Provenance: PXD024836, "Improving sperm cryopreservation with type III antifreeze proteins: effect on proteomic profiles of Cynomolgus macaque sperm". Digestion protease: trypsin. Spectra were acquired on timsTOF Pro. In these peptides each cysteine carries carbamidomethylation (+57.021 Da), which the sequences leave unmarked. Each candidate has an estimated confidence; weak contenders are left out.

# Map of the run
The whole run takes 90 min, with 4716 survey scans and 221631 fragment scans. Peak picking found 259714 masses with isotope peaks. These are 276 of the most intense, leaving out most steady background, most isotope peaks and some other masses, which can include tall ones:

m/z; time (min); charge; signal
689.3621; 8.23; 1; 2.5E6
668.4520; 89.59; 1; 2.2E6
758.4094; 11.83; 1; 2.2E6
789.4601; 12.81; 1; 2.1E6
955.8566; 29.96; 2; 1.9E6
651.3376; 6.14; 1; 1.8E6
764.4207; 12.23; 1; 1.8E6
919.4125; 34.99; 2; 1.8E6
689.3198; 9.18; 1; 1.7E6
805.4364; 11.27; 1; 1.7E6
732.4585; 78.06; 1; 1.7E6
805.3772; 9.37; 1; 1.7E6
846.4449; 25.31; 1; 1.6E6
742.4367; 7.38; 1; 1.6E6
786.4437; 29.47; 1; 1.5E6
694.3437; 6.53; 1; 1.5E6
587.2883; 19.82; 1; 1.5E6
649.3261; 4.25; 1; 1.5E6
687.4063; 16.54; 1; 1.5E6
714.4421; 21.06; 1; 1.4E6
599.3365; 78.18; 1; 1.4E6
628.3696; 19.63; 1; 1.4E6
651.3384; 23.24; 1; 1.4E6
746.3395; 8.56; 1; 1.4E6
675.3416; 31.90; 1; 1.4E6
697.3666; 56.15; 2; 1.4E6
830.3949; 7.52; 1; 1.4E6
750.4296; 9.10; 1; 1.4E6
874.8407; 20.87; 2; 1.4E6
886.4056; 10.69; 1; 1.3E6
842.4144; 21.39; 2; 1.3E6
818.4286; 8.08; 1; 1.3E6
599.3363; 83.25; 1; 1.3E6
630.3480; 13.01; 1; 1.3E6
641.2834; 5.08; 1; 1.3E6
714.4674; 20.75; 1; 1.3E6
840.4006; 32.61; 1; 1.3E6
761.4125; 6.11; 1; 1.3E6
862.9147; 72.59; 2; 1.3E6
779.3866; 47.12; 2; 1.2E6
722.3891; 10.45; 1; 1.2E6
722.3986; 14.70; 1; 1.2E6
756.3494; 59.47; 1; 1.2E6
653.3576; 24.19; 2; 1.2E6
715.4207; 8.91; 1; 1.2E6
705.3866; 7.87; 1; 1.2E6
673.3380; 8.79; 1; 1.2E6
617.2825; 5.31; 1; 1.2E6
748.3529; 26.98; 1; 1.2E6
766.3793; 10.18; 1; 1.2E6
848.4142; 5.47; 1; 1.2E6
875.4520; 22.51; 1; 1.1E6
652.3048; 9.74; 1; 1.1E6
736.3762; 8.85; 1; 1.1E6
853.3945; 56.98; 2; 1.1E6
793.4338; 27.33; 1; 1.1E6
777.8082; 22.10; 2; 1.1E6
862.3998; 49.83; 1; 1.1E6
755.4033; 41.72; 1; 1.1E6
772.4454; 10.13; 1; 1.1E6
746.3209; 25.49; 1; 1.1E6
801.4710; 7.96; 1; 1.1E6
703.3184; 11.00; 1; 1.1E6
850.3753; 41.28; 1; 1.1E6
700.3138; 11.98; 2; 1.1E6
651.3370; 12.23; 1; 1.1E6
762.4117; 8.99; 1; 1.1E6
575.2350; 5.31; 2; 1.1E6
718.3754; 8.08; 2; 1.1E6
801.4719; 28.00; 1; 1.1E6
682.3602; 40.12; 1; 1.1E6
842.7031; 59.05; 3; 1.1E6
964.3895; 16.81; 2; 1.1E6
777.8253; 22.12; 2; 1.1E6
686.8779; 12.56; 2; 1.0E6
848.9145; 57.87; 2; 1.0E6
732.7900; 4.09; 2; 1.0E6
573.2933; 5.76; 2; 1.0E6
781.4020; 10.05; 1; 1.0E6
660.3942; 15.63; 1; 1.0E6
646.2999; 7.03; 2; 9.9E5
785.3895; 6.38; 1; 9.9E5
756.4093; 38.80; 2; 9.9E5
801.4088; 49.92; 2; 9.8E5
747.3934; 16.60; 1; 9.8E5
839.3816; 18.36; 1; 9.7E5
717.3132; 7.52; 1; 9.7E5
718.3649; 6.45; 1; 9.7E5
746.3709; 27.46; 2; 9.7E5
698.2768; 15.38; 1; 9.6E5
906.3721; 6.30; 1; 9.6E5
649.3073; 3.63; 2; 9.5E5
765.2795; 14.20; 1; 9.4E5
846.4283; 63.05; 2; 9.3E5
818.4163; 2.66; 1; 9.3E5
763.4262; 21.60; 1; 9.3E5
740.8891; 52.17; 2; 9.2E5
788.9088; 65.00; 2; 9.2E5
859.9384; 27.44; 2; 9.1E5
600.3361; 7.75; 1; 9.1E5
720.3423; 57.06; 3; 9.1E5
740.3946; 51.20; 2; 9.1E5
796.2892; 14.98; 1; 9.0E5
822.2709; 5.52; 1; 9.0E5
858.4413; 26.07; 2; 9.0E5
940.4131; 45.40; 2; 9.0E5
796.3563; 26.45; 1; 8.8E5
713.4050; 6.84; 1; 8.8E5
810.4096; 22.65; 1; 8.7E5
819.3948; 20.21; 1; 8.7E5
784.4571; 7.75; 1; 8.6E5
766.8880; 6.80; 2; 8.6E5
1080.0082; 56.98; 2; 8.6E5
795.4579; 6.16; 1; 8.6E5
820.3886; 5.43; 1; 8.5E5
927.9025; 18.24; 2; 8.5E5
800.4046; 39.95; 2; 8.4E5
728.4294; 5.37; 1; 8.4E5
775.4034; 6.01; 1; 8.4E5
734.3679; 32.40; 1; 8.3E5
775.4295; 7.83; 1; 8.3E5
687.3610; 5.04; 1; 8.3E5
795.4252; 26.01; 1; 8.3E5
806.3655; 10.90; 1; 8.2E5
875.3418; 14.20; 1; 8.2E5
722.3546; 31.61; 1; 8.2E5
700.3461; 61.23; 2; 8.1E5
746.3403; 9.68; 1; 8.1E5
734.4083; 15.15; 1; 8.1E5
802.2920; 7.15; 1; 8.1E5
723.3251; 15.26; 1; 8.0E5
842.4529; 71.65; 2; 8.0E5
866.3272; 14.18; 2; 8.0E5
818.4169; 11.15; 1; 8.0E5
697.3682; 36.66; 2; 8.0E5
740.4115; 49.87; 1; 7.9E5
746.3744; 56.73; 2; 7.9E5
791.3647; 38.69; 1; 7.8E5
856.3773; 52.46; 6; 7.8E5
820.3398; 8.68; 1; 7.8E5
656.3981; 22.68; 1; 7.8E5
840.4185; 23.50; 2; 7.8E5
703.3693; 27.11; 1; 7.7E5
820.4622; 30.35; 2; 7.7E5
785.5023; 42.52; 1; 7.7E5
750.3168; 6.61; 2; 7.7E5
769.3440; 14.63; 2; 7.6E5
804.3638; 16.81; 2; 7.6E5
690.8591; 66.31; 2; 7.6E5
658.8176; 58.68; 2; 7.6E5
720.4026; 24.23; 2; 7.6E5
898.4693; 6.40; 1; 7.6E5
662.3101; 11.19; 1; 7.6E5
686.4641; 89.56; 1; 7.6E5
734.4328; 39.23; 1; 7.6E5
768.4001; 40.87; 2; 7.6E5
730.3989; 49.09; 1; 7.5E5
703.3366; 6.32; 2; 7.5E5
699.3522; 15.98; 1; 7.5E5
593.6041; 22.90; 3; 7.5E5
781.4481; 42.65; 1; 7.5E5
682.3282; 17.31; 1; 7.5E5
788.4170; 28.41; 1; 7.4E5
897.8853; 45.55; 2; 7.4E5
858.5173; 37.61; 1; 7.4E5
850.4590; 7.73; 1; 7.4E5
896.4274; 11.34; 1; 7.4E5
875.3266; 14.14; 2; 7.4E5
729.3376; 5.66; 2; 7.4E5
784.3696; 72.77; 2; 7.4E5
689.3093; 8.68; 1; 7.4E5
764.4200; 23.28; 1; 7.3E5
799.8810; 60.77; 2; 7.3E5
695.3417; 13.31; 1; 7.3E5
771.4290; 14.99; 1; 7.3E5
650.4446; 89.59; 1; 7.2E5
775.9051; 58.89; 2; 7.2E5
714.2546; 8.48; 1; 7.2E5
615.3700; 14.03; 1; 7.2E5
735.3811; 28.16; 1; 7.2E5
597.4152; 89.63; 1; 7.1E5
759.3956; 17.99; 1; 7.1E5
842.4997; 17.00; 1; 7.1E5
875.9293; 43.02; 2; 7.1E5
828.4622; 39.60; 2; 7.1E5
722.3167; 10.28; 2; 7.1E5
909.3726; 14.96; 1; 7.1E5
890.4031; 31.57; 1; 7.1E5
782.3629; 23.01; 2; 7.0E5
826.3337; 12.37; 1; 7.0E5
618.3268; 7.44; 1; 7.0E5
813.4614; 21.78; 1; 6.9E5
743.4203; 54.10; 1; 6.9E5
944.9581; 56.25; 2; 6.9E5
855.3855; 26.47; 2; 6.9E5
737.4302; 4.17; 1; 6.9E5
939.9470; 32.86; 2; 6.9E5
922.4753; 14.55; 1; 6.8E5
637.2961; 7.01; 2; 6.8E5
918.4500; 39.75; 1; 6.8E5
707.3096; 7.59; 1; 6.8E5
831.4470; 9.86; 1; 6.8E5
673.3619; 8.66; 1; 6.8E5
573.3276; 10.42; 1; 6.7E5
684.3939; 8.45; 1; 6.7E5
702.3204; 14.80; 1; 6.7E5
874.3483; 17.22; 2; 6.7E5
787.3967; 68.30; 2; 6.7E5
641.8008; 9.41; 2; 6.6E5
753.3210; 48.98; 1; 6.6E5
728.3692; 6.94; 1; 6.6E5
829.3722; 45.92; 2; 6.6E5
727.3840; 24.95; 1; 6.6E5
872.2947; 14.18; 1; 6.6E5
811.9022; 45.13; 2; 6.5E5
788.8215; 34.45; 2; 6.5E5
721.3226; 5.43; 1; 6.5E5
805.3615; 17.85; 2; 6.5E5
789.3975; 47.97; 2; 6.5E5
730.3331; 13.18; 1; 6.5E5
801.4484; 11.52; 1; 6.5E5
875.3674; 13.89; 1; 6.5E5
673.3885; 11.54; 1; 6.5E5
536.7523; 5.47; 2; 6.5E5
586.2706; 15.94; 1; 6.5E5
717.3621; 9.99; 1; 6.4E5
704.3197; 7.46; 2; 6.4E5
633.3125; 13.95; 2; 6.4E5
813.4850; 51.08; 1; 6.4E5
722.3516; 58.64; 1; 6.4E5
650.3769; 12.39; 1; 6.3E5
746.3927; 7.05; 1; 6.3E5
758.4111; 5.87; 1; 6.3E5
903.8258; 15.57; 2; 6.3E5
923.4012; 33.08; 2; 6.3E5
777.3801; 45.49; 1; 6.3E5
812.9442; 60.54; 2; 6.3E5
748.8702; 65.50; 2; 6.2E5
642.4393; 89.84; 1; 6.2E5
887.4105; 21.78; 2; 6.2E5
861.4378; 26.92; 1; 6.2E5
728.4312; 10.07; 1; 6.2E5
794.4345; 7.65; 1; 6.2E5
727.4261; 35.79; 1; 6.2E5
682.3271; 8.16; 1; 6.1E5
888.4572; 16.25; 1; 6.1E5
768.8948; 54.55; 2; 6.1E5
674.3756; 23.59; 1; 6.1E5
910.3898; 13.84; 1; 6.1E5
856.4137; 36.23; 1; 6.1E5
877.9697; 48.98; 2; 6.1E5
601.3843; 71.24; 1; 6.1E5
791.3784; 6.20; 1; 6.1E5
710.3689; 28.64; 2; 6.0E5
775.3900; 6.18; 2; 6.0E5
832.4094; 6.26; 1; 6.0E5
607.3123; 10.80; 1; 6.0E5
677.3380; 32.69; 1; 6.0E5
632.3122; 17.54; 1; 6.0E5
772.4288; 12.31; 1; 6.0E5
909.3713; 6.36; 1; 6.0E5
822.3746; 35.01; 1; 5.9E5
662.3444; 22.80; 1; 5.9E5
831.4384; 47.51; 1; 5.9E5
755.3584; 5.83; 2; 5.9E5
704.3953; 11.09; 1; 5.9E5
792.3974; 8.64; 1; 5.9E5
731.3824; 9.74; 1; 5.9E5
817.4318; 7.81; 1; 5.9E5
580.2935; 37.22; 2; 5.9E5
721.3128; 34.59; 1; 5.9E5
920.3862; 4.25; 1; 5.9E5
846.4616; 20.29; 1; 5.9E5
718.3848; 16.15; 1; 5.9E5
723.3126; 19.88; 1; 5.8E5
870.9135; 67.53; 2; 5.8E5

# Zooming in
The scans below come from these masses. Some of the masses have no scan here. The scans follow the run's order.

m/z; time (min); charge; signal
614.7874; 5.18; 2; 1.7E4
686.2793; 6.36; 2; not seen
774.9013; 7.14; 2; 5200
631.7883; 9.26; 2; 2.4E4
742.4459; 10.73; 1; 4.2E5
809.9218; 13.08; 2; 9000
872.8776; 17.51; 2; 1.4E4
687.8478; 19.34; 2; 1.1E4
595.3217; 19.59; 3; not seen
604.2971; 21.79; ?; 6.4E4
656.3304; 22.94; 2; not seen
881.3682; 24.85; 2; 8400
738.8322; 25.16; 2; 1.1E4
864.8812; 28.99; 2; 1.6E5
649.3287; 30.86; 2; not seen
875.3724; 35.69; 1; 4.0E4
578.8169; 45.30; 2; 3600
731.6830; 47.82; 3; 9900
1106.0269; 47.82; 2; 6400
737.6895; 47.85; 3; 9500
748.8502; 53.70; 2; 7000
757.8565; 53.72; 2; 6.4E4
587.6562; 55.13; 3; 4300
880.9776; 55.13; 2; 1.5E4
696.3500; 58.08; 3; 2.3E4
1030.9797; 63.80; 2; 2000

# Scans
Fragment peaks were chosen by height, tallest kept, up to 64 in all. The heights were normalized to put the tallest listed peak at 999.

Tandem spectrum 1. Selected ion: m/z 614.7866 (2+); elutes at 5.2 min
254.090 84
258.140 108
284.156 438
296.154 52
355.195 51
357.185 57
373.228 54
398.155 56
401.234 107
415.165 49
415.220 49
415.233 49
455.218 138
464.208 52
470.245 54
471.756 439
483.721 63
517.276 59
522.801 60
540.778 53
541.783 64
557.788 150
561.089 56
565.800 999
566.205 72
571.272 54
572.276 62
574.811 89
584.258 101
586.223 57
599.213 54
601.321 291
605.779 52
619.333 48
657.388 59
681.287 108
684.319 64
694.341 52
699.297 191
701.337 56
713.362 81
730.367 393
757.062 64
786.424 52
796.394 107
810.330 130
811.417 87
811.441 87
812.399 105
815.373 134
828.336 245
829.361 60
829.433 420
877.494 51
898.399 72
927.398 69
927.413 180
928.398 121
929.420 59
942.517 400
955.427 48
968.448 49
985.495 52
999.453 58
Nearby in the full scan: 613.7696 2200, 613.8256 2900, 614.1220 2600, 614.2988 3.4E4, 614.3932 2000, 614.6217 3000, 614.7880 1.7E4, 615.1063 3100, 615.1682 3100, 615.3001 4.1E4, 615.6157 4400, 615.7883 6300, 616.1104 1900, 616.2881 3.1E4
Fragment matches:
m/z 699.297: y5
m/z 828.336: y6
m/z 927.413: y7
m/z 464.208: y7++
m/z 571.272: y9++
m/z 401.234: b4
m/z 786.424: b7
m/z 258.140: y2-H2O
m/z 601.321: y5-H3PO4
m/z 681.287: y5-H2O
m/z 730.367: y6-H3PO4
m/z 810.330: y6-H2O
m/z 829.433: y7-H3PO4
m/z 415.220: y7-H3PO4++
m/z 942.517: y8-H3PO4
m/z 471.756: y8-H3PO4++
m/z 284.156: b3-H2O
m/z 565.800: parent-H3PO4++
m/z 605.779: parent-H2O++
Peptide candidates: {"STLVEKQS[Phospho]EK": "95%"}

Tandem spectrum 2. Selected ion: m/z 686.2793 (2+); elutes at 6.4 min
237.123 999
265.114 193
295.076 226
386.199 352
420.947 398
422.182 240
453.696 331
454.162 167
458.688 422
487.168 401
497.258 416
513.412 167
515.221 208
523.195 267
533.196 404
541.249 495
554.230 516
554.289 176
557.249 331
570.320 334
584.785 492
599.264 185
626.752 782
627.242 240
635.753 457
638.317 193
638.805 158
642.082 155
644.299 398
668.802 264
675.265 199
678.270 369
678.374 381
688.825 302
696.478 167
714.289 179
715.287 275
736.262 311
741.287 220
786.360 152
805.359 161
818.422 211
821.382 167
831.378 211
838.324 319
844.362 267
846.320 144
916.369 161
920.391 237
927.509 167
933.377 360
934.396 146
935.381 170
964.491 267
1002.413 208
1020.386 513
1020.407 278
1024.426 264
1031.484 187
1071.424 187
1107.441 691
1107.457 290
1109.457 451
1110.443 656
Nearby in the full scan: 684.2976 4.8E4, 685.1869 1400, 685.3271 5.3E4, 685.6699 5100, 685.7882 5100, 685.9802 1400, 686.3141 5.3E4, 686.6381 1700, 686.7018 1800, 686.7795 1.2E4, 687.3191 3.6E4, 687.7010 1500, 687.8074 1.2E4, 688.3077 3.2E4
Fragment matches:
m/z 933.377: y7
m/z 1020.407: y8
m/z 1107.441: y9
m/z 635.753: y10++
m/z 265.114: b2
m/z 626.752: y10-H2O++
m/z 627.242: y10-NH3++
Peptide candidates: {"TYSSECHLCSK": "85%", "other": "15%"}

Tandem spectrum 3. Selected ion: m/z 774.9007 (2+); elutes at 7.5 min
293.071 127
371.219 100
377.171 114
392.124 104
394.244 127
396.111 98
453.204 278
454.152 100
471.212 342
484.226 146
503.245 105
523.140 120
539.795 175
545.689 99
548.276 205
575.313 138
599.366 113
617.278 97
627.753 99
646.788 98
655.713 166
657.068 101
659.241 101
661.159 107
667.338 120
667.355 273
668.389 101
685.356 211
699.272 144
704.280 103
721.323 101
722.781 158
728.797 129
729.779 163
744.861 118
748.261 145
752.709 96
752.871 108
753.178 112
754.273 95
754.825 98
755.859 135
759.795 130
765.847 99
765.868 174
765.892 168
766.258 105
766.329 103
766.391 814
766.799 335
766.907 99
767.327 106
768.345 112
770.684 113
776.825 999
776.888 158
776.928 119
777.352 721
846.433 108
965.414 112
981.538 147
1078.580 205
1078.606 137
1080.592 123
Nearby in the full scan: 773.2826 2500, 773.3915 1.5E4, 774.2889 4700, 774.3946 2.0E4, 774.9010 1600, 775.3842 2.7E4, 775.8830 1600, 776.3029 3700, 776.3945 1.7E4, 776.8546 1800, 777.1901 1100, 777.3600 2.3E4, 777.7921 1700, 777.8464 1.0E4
Fragment matches:
m/z 685.356: y6
m/z 981.538: y9
m/z 1078.580: y10
m/z 539.795: y10++
m/z 575.313: y11++
m/z 667.355: y13++
m/z 471.212: b5
m/z 667.338: y6-H2O
m/z 453.204: b5-H2O
m/z 846.433: b9-H2O
m/z 765.892: parent-H2O++
m/z 766.391: parent-NH3++
Peptide candidates: {"QSPSAPPAKPPSTQR": "90%"}

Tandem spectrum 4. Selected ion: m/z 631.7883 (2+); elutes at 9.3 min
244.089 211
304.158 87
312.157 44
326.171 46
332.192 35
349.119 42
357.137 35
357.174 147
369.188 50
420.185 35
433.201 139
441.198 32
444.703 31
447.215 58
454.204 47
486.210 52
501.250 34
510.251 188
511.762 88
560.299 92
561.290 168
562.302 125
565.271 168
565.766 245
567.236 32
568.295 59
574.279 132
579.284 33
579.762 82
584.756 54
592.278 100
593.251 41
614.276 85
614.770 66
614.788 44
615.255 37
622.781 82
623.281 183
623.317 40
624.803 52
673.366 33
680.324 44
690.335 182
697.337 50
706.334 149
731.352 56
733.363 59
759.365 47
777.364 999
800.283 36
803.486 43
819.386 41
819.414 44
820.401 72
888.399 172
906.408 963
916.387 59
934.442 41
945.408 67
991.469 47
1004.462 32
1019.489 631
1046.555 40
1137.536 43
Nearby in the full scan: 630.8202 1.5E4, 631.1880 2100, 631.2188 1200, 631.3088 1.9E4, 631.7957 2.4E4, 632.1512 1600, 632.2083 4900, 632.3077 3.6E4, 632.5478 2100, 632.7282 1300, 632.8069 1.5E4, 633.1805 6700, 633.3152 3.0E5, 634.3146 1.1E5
Fragment matches:
m/z 304.158: y2
m/z 433.201: y3
m/z 561.290: y4
m/z 690.335: y5
m/z 777.364: y6
m/z 906.408: y7
m/z 1019.489: y8
m/z 510.251: y8++
m/z 574.279: y9++
m/z 244.089: b2
m/z 357.174: b3
m/z 486.210: b4
m/z 759.365: y6-H2O
m/z 888.399: y7-H2O
m/z 444.703: y7-H2O++
m/z 501.250: y8-H2O++
m/z 565.271: y9-H2O++
m/z 565.766: y9-NH3++
m/z 622.781: parent-H2O++
m/z 623.281: parent-NH3++
Peptide candidates: {"DQLESEKEER": "99%"}

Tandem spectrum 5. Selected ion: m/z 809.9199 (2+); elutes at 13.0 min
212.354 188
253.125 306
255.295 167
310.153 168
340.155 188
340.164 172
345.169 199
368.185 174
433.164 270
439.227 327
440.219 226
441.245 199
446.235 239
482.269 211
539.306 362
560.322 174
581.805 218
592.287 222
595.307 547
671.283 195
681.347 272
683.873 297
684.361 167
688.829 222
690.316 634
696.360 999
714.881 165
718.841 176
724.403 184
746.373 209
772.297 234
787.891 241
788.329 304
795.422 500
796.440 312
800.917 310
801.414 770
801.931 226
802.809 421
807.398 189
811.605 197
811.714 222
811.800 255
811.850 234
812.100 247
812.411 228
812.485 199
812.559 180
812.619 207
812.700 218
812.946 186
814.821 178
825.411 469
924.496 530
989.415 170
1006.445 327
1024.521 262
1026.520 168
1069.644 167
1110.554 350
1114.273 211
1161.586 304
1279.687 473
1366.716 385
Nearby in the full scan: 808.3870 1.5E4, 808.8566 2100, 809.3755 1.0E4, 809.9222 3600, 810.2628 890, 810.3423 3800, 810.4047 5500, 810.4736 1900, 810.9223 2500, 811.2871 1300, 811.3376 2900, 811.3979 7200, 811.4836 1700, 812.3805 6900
Fragment matches:
m/z 253.125: y2
m/z 340.164: y3
m/z 439.227: y4
m/z 696.360: y7
m/z 1024.521: y10
m/z 1161.586: y11
m/z 681.347: y13++
m/z 345.169: b3
m/z 595.307: b5
m/z 795.422: b7
m/z 1279.687: b12
m/z 1366.716: b13
m/z 683.873: b13++
m/z 807.398: y8-NH3
m/z 581.805: b11-H2O++
m/z 800.917: parent-H2O++
m/z 801.414: parent-NH3++
Peptide candidates: {"KESIHSIQGSIVSPH": "75%", "other": "25%"}

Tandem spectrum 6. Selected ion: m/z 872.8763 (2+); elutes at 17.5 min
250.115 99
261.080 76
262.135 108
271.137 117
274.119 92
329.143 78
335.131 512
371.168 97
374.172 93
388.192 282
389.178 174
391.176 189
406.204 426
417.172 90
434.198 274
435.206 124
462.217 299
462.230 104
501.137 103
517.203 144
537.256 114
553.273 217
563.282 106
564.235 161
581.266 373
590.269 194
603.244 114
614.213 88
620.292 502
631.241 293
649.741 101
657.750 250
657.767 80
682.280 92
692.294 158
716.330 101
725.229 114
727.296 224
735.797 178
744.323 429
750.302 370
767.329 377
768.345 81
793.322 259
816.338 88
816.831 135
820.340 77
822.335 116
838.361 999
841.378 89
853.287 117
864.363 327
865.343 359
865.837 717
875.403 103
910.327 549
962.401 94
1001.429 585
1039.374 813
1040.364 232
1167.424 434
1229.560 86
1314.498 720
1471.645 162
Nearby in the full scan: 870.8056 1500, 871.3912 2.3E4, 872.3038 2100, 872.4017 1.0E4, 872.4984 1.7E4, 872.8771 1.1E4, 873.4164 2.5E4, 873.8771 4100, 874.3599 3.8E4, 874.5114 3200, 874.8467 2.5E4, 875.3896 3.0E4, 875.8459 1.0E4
Fragment matches:
m/z 462.230: y4
m/z 563.282: y5
m/z 620.292: y6
m/z 767.329: y7
m/z 838.361: y8
m/z 1001.429: y9
m/z 1471.645: y13
m/z 816.338: y14++
m/z 274.119: b2
m/z 517.203: b4
m/z 631.241: b5
m/z 744.323: b6
m/z 750.302: y7-NH3
m/z 820.340: y8-H2O
m/z 614.213: b5-NH3
m/z 727.296: b6-NH3
m/z 716.330: a6
m/z 864.363: parent-NH3++
Peptide candidates: {"ICENNLYAM[Oxidation]GTSAER": "99%"}

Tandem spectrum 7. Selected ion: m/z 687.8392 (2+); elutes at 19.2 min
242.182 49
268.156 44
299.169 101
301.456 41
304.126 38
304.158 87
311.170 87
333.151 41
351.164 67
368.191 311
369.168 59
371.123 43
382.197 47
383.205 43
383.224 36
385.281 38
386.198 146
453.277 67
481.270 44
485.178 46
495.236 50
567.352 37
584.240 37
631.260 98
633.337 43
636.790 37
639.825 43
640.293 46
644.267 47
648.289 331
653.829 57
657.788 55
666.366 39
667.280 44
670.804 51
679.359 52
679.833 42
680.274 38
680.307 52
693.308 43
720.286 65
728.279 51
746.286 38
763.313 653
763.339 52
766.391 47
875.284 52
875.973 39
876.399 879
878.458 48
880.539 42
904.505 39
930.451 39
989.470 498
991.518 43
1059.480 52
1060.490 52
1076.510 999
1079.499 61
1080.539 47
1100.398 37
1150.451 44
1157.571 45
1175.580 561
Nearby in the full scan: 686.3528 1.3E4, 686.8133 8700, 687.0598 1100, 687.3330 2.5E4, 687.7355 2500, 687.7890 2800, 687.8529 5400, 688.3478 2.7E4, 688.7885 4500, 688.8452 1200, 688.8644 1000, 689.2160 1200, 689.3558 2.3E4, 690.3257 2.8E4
Fragment matches:
m/z 304.158: y2
m/z 648.289: y5
m/z 763.313: y6
m/z 876.399: y7
m/z 989.470: y8
m/z 1076.510: y9
m/z 1175.580: y10
m/z 299.169: b3
m/z 386.198: b4
m/z 631.260: y5-NH3
m/z 746.286: y6-NH3
m/z 1059.480: y9-NH3
m/z 1157.571: y10-H2O
m/z 368.191: b4-H2O
m/z 369.168: b4-NH3
m/z 481.270: b5-H2O
m/z 1060.490: y9-NH3 M+1
Peptide candidates: {"AQVSIIDNTEER": "99%"}

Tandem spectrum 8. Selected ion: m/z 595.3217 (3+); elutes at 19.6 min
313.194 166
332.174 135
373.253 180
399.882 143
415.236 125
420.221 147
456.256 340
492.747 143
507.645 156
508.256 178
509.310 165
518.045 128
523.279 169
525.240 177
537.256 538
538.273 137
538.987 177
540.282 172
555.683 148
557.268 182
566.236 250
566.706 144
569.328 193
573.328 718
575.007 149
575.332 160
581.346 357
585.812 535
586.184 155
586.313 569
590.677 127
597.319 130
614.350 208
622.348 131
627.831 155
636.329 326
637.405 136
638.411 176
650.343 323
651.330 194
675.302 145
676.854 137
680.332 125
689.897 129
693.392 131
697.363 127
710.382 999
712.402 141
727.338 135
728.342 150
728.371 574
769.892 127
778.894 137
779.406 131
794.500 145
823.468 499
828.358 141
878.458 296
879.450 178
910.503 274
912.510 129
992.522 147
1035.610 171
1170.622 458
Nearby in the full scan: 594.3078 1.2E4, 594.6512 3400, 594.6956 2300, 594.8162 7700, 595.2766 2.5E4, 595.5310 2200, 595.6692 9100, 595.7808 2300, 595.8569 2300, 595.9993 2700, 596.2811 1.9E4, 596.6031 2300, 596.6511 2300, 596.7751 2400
Fragment matches:
m/z 573.328: y5
m/z 710.382: y6
m/z 823.468: y7
m/z 910.503: y8
m/z 1170.622: y10
m/z 585.812: y10++
m/z 636.329: y11++
m/z 728.371: y13++
m/z 778.894: y14++
m/z 614.350: b6
m/z 627.831: y11-NH3++
m/z 769.892: y14-H2O++
m/z 597.319: b6-NH3
m/z 693.392: b7-H2O
m/z 586.313: y10++ M+1
Peptide candidates: {"KVTPSTPYSLHEVAVR": "99%"}

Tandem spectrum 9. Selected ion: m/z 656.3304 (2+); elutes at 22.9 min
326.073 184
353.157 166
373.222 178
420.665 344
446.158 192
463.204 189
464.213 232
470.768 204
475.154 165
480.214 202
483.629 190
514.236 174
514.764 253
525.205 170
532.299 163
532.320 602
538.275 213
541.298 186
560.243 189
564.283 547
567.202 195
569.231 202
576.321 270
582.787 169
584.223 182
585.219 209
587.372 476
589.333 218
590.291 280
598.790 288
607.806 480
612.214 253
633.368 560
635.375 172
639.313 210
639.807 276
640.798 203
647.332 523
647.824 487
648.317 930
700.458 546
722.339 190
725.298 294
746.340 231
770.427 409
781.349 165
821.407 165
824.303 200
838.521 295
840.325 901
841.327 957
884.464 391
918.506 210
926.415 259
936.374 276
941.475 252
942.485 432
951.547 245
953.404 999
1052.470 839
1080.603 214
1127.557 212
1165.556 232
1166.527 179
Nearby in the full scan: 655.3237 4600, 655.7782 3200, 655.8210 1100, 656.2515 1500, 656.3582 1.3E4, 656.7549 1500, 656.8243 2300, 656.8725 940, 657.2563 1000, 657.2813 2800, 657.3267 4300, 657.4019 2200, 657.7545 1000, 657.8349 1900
Fragment matches:
m/z 587.372: y5
m/z 700.458: y6
m/z 951.547: y8
m/z 1080.603: y9
m/z 576.321: y10++
m/z 475.154: b4
m/z 612.214: b5
m/z 725.298: b6
m/z 840.325: b7
m/z 420.665: b7++
m/z 953.404: b8
m/z 1052.470: b9
m/z 1165.556: b10
m/z 936.374: b8-NH3
m/z 584.223: a5
m/z 647.332: parent-H2O++
m/z 647.824: parent-NH3++
m/z 480.214: internal NHLD
m/z 841.327: b7 M+1
Peptide candidates: {"CAENHLDIVLK": "99%"}

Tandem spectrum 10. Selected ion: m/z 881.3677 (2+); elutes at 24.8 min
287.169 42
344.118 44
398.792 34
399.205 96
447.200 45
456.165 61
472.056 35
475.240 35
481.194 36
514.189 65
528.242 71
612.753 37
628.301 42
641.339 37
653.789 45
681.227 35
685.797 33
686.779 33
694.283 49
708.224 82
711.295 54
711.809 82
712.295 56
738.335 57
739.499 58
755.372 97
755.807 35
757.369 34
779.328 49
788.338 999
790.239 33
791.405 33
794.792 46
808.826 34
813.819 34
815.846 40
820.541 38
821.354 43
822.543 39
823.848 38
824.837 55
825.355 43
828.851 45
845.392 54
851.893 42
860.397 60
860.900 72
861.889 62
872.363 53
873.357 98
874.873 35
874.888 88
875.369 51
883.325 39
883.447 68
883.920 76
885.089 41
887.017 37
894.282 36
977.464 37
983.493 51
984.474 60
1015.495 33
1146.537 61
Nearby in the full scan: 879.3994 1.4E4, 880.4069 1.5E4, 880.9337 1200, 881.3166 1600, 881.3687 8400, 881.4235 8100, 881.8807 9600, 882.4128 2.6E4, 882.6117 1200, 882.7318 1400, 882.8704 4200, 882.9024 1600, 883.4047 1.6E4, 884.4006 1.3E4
Fragment matches:
m/z 399.205: y3
m/z 528.242: y4
m/z 641.339: y5
m/z 755.372: y6
m/z 983.493: y8
m/z 1146.537: y9
m/z 653.789: y10++
m/z 711.295: y11++
m/z 788.338: y13++
m/z 823.848: y14++
m/z 456.165: b5
m/z 894.282: b8
m/z 738.335: y6-NH3
m/z 779.328: y13-H2O++
m/z 872.363: parent-H2O++
m/z 708.224: internal PGDCYD
Peptide candidates: {"DAPGDCYDINLESHR": "99%"}

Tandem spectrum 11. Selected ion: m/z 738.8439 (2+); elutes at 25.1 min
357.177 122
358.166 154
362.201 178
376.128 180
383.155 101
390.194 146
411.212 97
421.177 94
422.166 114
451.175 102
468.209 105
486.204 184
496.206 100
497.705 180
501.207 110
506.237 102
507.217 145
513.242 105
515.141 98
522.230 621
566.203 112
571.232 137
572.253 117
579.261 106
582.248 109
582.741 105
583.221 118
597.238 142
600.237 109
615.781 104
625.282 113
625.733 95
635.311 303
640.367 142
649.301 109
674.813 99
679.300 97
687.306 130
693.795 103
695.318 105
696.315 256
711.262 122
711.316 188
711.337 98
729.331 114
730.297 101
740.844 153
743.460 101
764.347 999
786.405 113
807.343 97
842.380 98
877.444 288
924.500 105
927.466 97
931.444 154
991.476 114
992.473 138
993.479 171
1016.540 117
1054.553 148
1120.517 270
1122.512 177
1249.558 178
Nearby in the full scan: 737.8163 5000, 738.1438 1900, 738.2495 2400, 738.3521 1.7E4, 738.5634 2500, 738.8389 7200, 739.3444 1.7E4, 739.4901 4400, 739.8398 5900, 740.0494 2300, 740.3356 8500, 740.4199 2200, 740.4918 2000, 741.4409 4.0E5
Fragment matches:
m/z 362.201: y3
m/z 522.230: y4
m/z 635.311: y5
m/z 764.347: y6
m/z 877.444: y7
m/z 991.476: y8
m/z 1120.517: y9
m/z 1249.558: y10
m/z 625.282: y10++
m/z 357.177: b3
m/z 842.380: b7
m/z 468.209: b4-H2O
m/z 582.248: b5-H2O
m/z 583.221: b5-NH3
m/z 696.315: b6-NH3
m/z 376.128: internal CSQ
m/z 992.473: y8 M+1
m/z 993.479: y8 M+2
Peptide candidates: {"NLEENIEICSQK": "99%"}

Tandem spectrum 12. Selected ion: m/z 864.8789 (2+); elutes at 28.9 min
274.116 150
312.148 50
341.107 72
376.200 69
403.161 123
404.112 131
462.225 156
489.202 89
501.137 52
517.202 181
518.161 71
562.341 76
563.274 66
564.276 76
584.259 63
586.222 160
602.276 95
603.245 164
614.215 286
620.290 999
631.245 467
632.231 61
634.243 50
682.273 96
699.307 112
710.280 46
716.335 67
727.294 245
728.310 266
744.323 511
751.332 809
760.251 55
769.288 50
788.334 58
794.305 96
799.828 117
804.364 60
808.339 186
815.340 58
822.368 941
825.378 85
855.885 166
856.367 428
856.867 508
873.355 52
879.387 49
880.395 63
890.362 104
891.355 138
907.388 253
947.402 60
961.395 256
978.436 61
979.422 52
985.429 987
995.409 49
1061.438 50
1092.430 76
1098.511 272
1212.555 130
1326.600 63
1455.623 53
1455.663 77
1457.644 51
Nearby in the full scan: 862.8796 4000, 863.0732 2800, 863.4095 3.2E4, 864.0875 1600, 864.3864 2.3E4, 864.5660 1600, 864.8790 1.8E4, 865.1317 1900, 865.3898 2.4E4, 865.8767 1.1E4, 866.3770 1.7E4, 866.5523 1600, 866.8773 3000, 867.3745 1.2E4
Compared with scan 6, this peptide measures about 15.99 Da lighter. Shared peaks include that scan's b2, b4, b5, b6, y4, y5 and y6. Shifted by that mass, divided by the ion's charge: scan 6's y7 to 751.332, y8 to 822.368, y9 to 985.429, y13 to 1455.623, y14++ to 808.339.
Fragment matches:
m/z 462.225: y4
m/z 563.274: y5
m/z 620.290: y6
m/z 751.332: y7
m/z 822.368: y8
m/z 985.429: y9
m/z 1098.511: y10
m/z 1212.555: y11
m/z 1326.600: y12
m/z 1455.623: y13
m/z 808.339: y14++
m/z 274.116: b2
m/z 403.161: b3
m/z 517.202: b4
m/z 631.245: b5
m/z 744.323: b6
m/z 907.388: b7
m/z 978.436: b8
m/z 602.276: y6-H2O
m/z 804.364: y8-H2O
m/z 799.828: y14-NH3++
m/z 614.215: b5-NH3
m/z 727.294: b6-NH3
m/z 890.362: b7-NH3
m/z 961.395: b8-NH3
m/z 1092.430: b9-NH3
m/z 603.245: a5
m/z 716.335: a6
m/z 855.885: parent-H2O++
m/z 856.367: parent-NH3++
m/z 518.161: internal CENN
m/z 856.867: parent-NH3++ M+1
Peptide candidates: {"ICENNLYAMGTSAER": "99%"}

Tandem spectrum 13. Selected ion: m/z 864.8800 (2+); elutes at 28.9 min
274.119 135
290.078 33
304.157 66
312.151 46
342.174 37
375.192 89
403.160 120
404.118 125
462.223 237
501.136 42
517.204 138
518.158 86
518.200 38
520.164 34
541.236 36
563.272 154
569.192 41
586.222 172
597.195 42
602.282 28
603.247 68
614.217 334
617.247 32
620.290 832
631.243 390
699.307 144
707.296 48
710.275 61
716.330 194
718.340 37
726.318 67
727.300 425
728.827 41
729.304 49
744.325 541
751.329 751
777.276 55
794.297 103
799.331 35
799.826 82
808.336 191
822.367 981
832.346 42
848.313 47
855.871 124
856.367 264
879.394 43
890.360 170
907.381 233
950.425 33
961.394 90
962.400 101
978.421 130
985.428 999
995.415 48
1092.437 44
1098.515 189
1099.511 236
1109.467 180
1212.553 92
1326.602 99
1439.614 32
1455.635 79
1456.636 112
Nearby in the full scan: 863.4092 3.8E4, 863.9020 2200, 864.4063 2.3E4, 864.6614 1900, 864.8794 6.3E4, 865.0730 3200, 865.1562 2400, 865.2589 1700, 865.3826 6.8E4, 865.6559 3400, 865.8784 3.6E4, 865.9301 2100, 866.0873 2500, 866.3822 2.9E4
The same precursor as scan 12 and at about the same time. The peaks in common include scan 12's y7, y8, y9, y10, y11, y12, y13 and y14++.
Fragment matches:
m/z 304.157: y2
m/z 375.192: y3
m/z 462.223: y4
m/z 563.272: y5
m/z 620.290: y6
m/z 751.329: y7
m/z 822.367: y8
m/z 985.428: y9
m/z 1098.515: y10
m/z 1212.553: y11
m/z 1326.602: y12
m/z 1455.635: y13
m/z 808.336: y14++
m/z 274.119: b2
m/z 403.160: b3
m/z 517.204: b4
m/z 631.243: b5
m/z 744.325: b6
m/z 907.381: b7
m/z 978.421: b8
m/z 1109.467: b9
m/z 602.282: y6-H2O
m/z 799.331: y14-H2O++
m/z 799.826: y14-NH3++
m/z 614.217: b5-NH3
m/z 726.318: b6-H2O
m/z 727.300: b6-NH3
m/z 890.360: b7-NH3
m/z 961.394: b8-NH3
m/z 1092.437: b9-NH3
m/z 603.247: a5
m/z 716.330: a6
m/z 879.394: a7
m/z 950.425: a8
m/z 855.871: parent-H2O++
m/z 856.367: parent-NH3++
m/z 290.078: internal CE
m/z 342.174: internal NNL
m/z 404.118: internal CEN
m/z 518.158: internal CENN
m/z 962.400: b8-NH3 M+1
m/z 1099.511: y10 M+1
m/z 1456.636: y13 M+1
Peptide candidates: {"ICENNLYAMGTSAER": "99%"}

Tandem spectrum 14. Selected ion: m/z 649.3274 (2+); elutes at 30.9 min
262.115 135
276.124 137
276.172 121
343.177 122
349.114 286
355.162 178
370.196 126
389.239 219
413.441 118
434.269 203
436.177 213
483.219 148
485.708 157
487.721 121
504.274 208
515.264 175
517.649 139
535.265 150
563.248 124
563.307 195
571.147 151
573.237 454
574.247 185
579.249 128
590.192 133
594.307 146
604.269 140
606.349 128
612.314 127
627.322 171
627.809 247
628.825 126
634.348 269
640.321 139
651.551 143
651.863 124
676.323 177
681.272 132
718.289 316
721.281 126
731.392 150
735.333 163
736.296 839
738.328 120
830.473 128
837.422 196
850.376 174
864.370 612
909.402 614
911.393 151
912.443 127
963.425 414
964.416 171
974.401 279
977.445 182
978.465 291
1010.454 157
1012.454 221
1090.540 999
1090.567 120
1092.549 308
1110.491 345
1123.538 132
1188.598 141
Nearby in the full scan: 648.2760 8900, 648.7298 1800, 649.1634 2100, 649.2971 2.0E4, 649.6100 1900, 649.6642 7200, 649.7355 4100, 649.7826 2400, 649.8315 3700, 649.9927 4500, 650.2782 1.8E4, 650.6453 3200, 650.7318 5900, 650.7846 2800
Fragment matches: -
Peptide candidates: unidentified

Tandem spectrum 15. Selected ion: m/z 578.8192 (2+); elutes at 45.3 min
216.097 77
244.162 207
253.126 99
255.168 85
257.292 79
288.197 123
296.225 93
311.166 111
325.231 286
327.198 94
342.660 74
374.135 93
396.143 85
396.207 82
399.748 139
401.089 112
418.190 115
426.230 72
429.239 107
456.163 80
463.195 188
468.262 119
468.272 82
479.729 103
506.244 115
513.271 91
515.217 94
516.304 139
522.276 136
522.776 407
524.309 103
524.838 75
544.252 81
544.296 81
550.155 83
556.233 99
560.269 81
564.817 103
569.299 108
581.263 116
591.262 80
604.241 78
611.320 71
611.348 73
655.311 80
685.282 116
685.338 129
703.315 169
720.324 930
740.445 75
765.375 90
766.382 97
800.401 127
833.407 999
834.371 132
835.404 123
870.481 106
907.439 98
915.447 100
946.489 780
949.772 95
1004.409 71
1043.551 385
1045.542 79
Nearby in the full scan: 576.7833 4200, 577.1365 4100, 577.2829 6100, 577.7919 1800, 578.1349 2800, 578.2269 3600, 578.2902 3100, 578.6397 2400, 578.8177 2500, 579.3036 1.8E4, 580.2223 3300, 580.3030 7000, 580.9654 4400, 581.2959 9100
Fragment matches:
m/z 244.162: y2
m/z 720.324: y6
m/z 833.407: y7
m/z 946.489: y8
m/z 1043.551: y9
m/z 522.276: y9++
m/z 327.198: y3-H2O
m/z 513.271: y9-H2O++
m/z 296.225: a3
Peptide candidates: {"IPLISQCTPK": "99%"}

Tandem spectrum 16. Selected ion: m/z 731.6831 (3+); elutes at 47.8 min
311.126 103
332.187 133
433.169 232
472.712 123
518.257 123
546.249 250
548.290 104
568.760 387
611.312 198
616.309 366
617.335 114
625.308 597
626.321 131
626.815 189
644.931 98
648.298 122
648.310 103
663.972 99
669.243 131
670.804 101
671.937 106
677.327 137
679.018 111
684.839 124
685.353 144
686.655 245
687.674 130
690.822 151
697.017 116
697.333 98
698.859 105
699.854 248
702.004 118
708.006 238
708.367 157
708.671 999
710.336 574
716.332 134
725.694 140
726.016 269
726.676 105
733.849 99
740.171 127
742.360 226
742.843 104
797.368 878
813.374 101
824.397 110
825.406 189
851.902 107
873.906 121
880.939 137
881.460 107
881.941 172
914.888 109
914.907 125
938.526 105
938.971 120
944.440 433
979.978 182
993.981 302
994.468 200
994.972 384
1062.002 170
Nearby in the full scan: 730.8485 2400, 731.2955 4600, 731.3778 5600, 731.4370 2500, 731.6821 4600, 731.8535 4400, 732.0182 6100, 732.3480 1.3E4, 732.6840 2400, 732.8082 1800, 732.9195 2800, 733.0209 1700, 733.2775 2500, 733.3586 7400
Fragment matches:
m/z 332.187: y3
m/z 710.336: y6
m/z 797.368: y7
m/z 944.440: y8
m/z 824.397: y14++
m/z 880.939: y15++
m/z 979.978: y17++
m/z 708.006: y18+++
m/z 433.169: b4
m/z 546.249: b5
m/z 568.760: b10++
m/z 625.308: b11++
m/z 742.360: b13++
m/z 616.309: b11-H2O++
m/z 733.849: b13-NH3++
m/z 518.257: a5
m/z 725.694: parent-H2O+++
m/z 726.016: parent-NH3+++
Peptide candidates: {"AYT[Dehydrated]DLSRPYSLFSYNTQGK": "25%", "AYTD[Dehydrated]LSRPYSLFSYNTQGK": "15%", "other": "60%"}
These differ only in where the modification sits.

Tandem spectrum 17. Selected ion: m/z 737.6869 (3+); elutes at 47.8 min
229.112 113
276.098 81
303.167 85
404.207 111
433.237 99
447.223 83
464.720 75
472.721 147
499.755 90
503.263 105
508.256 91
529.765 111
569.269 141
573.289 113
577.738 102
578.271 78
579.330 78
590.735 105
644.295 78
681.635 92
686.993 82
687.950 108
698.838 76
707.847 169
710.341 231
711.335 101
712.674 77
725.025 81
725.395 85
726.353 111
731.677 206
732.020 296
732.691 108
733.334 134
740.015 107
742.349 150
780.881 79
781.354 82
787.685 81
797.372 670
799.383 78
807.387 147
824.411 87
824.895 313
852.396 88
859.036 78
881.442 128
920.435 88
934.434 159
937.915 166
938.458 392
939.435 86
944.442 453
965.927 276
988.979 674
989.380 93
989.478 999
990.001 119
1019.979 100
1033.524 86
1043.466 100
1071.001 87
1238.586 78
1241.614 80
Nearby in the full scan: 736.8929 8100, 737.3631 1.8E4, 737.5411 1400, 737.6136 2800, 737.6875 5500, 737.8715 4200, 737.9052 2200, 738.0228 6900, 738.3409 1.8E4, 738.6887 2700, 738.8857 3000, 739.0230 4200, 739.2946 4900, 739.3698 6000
Fragment matches:
m/z 433.237: y4
m/z 710.341: y6
m/z 797.372: y7
m/z 944.442: y8
m/z 472.721: y8++
m/z 780.881: y13++
m/z 824.411: y14++
m/z 938.458: y16++
m/z 988.979: y17++
m/z 807.387: b7
m/z 404.207: b7++
m/z 707.847: b12++
m/z 698.838: b12-H2O++
m/z 742.349: b13-H2O++
m/z 731.677: parent-H2O+++
m/z 732.020: parent-NH3+++
m/z 989.478: y17++ M+1
Peptide candidates: {"AYTDLSRPYSLFSYNTQGK": "99%"}

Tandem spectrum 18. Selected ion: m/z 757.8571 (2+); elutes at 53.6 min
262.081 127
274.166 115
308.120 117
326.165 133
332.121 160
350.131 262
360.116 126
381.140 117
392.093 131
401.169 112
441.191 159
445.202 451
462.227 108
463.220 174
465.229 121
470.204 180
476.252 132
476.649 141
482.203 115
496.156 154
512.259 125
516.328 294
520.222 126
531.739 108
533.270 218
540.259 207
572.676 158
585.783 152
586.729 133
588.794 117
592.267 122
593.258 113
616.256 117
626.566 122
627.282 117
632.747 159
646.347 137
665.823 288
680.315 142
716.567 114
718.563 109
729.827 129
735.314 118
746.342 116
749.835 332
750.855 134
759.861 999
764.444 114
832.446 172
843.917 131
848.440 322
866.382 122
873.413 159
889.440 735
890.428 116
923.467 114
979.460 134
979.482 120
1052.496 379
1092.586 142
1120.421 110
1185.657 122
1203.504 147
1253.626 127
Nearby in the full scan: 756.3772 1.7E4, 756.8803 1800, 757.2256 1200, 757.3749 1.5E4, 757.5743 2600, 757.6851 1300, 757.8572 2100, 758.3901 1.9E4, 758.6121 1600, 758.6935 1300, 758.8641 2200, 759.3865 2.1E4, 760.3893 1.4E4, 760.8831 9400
Fragment matches:
m/z 476.252: y4
m/z 533.270: y5
m/z 646.347: y6
m/z 889.440: y9
m/z 1052.496: y10
m/z 350.131: b3
m/z 463.220: b4
m/z 332.121: b3-H2O
m/z 445.202: b4-H2O
Peptide candidates: {"DFSIYGGELGPTMK": "90%"}

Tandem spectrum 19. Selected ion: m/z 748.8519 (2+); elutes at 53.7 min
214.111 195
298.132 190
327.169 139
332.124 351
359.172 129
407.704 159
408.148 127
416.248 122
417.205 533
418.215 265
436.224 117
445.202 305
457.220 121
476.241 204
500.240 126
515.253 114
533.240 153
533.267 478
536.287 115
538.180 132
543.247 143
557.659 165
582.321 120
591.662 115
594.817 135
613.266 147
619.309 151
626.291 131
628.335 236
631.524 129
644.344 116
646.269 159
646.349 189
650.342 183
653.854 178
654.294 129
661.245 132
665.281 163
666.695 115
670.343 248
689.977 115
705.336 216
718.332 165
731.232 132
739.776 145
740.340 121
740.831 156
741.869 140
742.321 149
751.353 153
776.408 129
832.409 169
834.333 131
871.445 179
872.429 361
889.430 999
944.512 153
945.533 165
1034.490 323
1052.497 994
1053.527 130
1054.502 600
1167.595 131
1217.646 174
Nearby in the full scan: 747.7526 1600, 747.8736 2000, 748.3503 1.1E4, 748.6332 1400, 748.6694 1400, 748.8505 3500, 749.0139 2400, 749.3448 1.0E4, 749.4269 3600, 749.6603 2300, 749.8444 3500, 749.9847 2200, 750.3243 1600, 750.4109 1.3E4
Fragment matches:
m/z 476.241: y4
m/z 533.267: y5
m/z 646.349: y6
m/z 832.409: y8
m/z 889.430: y9
m/z 1052.497: y10
m/z 332.124: b3
m/z 445.202: b4
m/z 665.281: b6
m/z 515.253: y5-H2O
m/z 628.335: y6-H2O
m/z 407.704: y8-H2O++
m/z 1034.490: y10-H2O
m/z 417.205: a4
m/z 740.340: parent-NH3++
Peptide candidates: {"DFS[Dehydrated]IYGGELGPTMK": "20%", "D[Dehydrated]FSIYGGELGPTMK": "20%", "other": "60%"}
These differ only in where the modification sits.

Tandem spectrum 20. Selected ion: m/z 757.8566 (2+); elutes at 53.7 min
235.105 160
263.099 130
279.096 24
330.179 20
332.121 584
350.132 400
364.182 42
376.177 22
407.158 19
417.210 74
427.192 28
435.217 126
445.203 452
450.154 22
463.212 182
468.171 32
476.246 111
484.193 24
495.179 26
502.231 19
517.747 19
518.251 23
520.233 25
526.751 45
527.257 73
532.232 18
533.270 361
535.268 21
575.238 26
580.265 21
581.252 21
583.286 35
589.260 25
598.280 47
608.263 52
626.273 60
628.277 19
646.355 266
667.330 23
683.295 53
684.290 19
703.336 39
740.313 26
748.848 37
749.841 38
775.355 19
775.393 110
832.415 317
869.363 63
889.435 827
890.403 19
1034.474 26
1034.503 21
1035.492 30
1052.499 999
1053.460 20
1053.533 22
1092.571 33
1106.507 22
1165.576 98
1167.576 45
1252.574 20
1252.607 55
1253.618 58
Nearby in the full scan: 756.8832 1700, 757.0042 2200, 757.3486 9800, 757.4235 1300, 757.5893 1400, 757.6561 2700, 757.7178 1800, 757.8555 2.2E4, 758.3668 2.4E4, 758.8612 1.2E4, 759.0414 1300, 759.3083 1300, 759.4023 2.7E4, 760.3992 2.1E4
The same precursor as scan 18 and at about the same time. The peaks in common include that scan's b3, b4, y4, y5, y6, y9 and y10.
Fragment matches:
m/z 476.246: y4
m/z 533.270: y5
m/z 646.355: y6
m/z 775.393: y7
m/z 832.415: y8
m/z 889.435: y9
m/z 1052.499: y10
m/z 526.751: y10++
m/z 1165.576: y11
m/z 583.286: y11++
m/z 1252.607: y12
m/z 263.099: b2
m/z 350.132: b3
m/z 463.212: b4
m/z 626.273: b5
m/z 683.295: b6
m/z 740.313: b7
m/z 869.363: b8
m/z 1034.474: y10-H2O
m/z 517.747: y10-H2O++
m/z 332.121: b3-H2O
m/z 445.203: b4-H2O
m/z 608.263: b5-H2O
m/z 235.105: a2
m/z 435.217: a4
m/z 598.280: a5
m/z 748.848: parent-H2O++
m/z 364.182: internal SIY
m/z 518.251: y10-H2O++ M+1
m/z 1253.618: y12 M+1
Peptide candidates: {"DFSIYGGELGPTMK": "99%"}

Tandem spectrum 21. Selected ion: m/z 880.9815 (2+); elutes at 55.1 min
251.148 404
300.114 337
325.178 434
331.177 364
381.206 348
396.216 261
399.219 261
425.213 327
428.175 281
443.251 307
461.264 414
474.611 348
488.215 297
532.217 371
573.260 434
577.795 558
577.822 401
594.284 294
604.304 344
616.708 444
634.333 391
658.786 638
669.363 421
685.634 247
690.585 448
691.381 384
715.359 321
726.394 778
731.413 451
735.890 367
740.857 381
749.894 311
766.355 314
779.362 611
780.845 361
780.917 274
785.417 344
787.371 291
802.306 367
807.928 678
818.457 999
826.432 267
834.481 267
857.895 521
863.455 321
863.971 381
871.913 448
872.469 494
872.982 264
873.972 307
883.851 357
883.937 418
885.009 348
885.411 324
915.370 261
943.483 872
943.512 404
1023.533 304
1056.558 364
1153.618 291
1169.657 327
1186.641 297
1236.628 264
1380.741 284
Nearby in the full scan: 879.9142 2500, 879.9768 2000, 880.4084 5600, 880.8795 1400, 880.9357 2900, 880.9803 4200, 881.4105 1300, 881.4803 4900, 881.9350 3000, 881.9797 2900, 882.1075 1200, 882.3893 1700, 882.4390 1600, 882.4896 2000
Fragment matches:
m/z 381.206: y3
m/z 818.457: y7
m/z 1186.641: y10
m/z 780.917: y13++
m/z 461.264: b4
m/z 731.413: b6
m/z 943.483: b8
m/z 1056.558: b9
m/z 1153.618: b10
m/z 634.333: b11++
m/z 1380.741: b12
m/z 726.394: b13++
m/z 807.928: b14++
m/z 872.469: parent-NH3++
Peptide candidates: {"LSFLNRPDLPNLAYK": "99%"}

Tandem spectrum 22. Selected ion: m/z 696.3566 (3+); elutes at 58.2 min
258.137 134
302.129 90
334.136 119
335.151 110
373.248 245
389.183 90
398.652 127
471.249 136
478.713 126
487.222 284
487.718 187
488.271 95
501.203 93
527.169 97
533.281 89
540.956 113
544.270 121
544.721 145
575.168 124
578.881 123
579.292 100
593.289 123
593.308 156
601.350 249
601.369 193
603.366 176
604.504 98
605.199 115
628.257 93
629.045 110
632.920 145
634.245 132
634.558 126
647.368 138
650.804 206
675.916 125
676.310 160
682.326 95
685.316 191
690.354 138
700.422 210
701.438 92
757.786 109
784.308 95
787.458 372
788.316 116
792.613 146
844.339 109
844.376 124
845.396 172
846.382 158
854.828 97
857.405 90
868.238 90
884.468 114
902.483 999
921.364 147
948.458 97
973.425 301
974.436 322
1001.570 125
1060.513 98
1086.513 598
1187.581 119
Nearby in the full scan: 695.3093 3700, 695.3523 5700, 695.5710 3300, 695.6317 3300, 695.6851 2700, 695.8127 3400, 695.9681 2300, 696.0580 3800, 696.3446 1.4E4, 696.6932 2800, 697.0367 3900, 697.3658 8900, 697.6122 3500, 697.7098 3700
Fragment matches: -
Peptide candidates: no reliable match

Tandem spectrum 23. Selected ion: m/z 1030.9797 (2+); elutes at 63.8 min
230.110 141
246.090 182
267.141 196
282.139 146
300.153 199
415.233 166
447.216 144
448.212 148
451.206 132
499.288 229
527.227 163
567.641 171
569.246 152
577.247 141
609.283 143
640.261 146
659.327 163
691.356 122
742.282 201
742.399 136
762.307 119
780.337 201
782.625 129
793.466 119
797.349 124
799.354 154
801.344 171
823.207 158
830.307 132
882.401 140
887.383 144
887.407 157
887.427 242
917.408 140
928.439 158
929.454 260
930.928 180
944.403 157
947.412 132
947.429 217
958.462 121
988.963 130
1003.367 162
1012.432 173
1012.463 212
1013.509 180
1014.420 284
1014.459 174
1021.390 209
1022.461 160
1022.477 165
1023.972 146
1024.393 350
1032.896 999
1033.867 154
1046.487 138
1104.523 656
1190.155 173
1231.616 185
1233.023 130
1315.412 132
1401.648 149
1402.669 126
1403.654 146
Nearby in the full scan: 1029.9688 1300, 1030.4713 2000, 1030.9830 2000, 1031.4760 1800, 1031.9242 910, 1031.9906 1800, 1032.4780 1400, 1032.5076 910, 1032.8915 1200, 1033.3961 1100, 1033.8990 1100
Fragment matches:
m/z 447.216: y4
m/z 947.429: y8
m/z 1046.487: y9
m/z 1403.654: y13
m/z 887.427: b8
m/z 958.462: b9
m/z 282.139: b3-NH3
m/z 1022.477: parent-NH3++
Peptide candidates: {"NIADLMTQAGVEELEGENK": "90%"}

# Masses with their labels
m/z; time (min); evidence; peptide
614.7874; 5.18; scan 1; STLVEKQS[Phospho]EK
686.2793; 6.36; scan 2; TYSSECHLCSK
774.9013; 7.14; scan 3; QSPSAPPAKPPSTQR
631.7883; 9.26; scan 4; DQLESEKEER
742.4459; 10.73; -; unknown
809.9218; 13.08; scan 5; KESIHSIQGSIVSPH (uncertain)
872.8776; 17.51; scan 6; ICENNLYAM[Oxidation]GTSAER
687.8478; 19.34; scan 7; AQVSIIDNTEER
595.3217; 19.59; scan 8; KVTPSTPYSLHEVAVR
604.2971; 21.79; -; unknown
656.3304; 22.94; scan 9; CAENHLDIVLK
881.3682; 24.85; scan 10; DAPGDCYDINLESHR
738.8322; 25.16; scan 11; NLEENIEICSQK
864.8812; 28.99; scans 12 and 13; ICENNLYAMGTSAER
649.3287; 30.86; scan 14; unknown
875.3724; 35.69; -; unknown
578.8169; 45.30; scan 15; IPLISQCTPK
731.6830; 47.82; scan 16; AYT[Dehydrated]DLSRPYSLFSYNTQGK (only a guess)
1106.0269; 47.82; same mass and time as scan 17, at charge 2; AYTDLSRPYSLFSYNTQGK
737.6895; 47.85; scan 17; AYTDLSRPYSLFSYNTQGK
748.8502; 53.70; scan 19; DFS[Dehydrated]IYGGELGPTMK (only a guess)
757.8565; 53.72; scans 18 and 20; DFSIYGGELGPTMK
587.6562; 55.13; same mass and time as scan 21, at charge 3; LSFLNRPDLPNLAYK
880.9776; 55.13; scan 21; LSFLNRPDLPNLAYK
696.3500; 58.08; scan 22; unknown
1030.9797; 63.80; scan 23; NIADLMTQAGVEELEGENK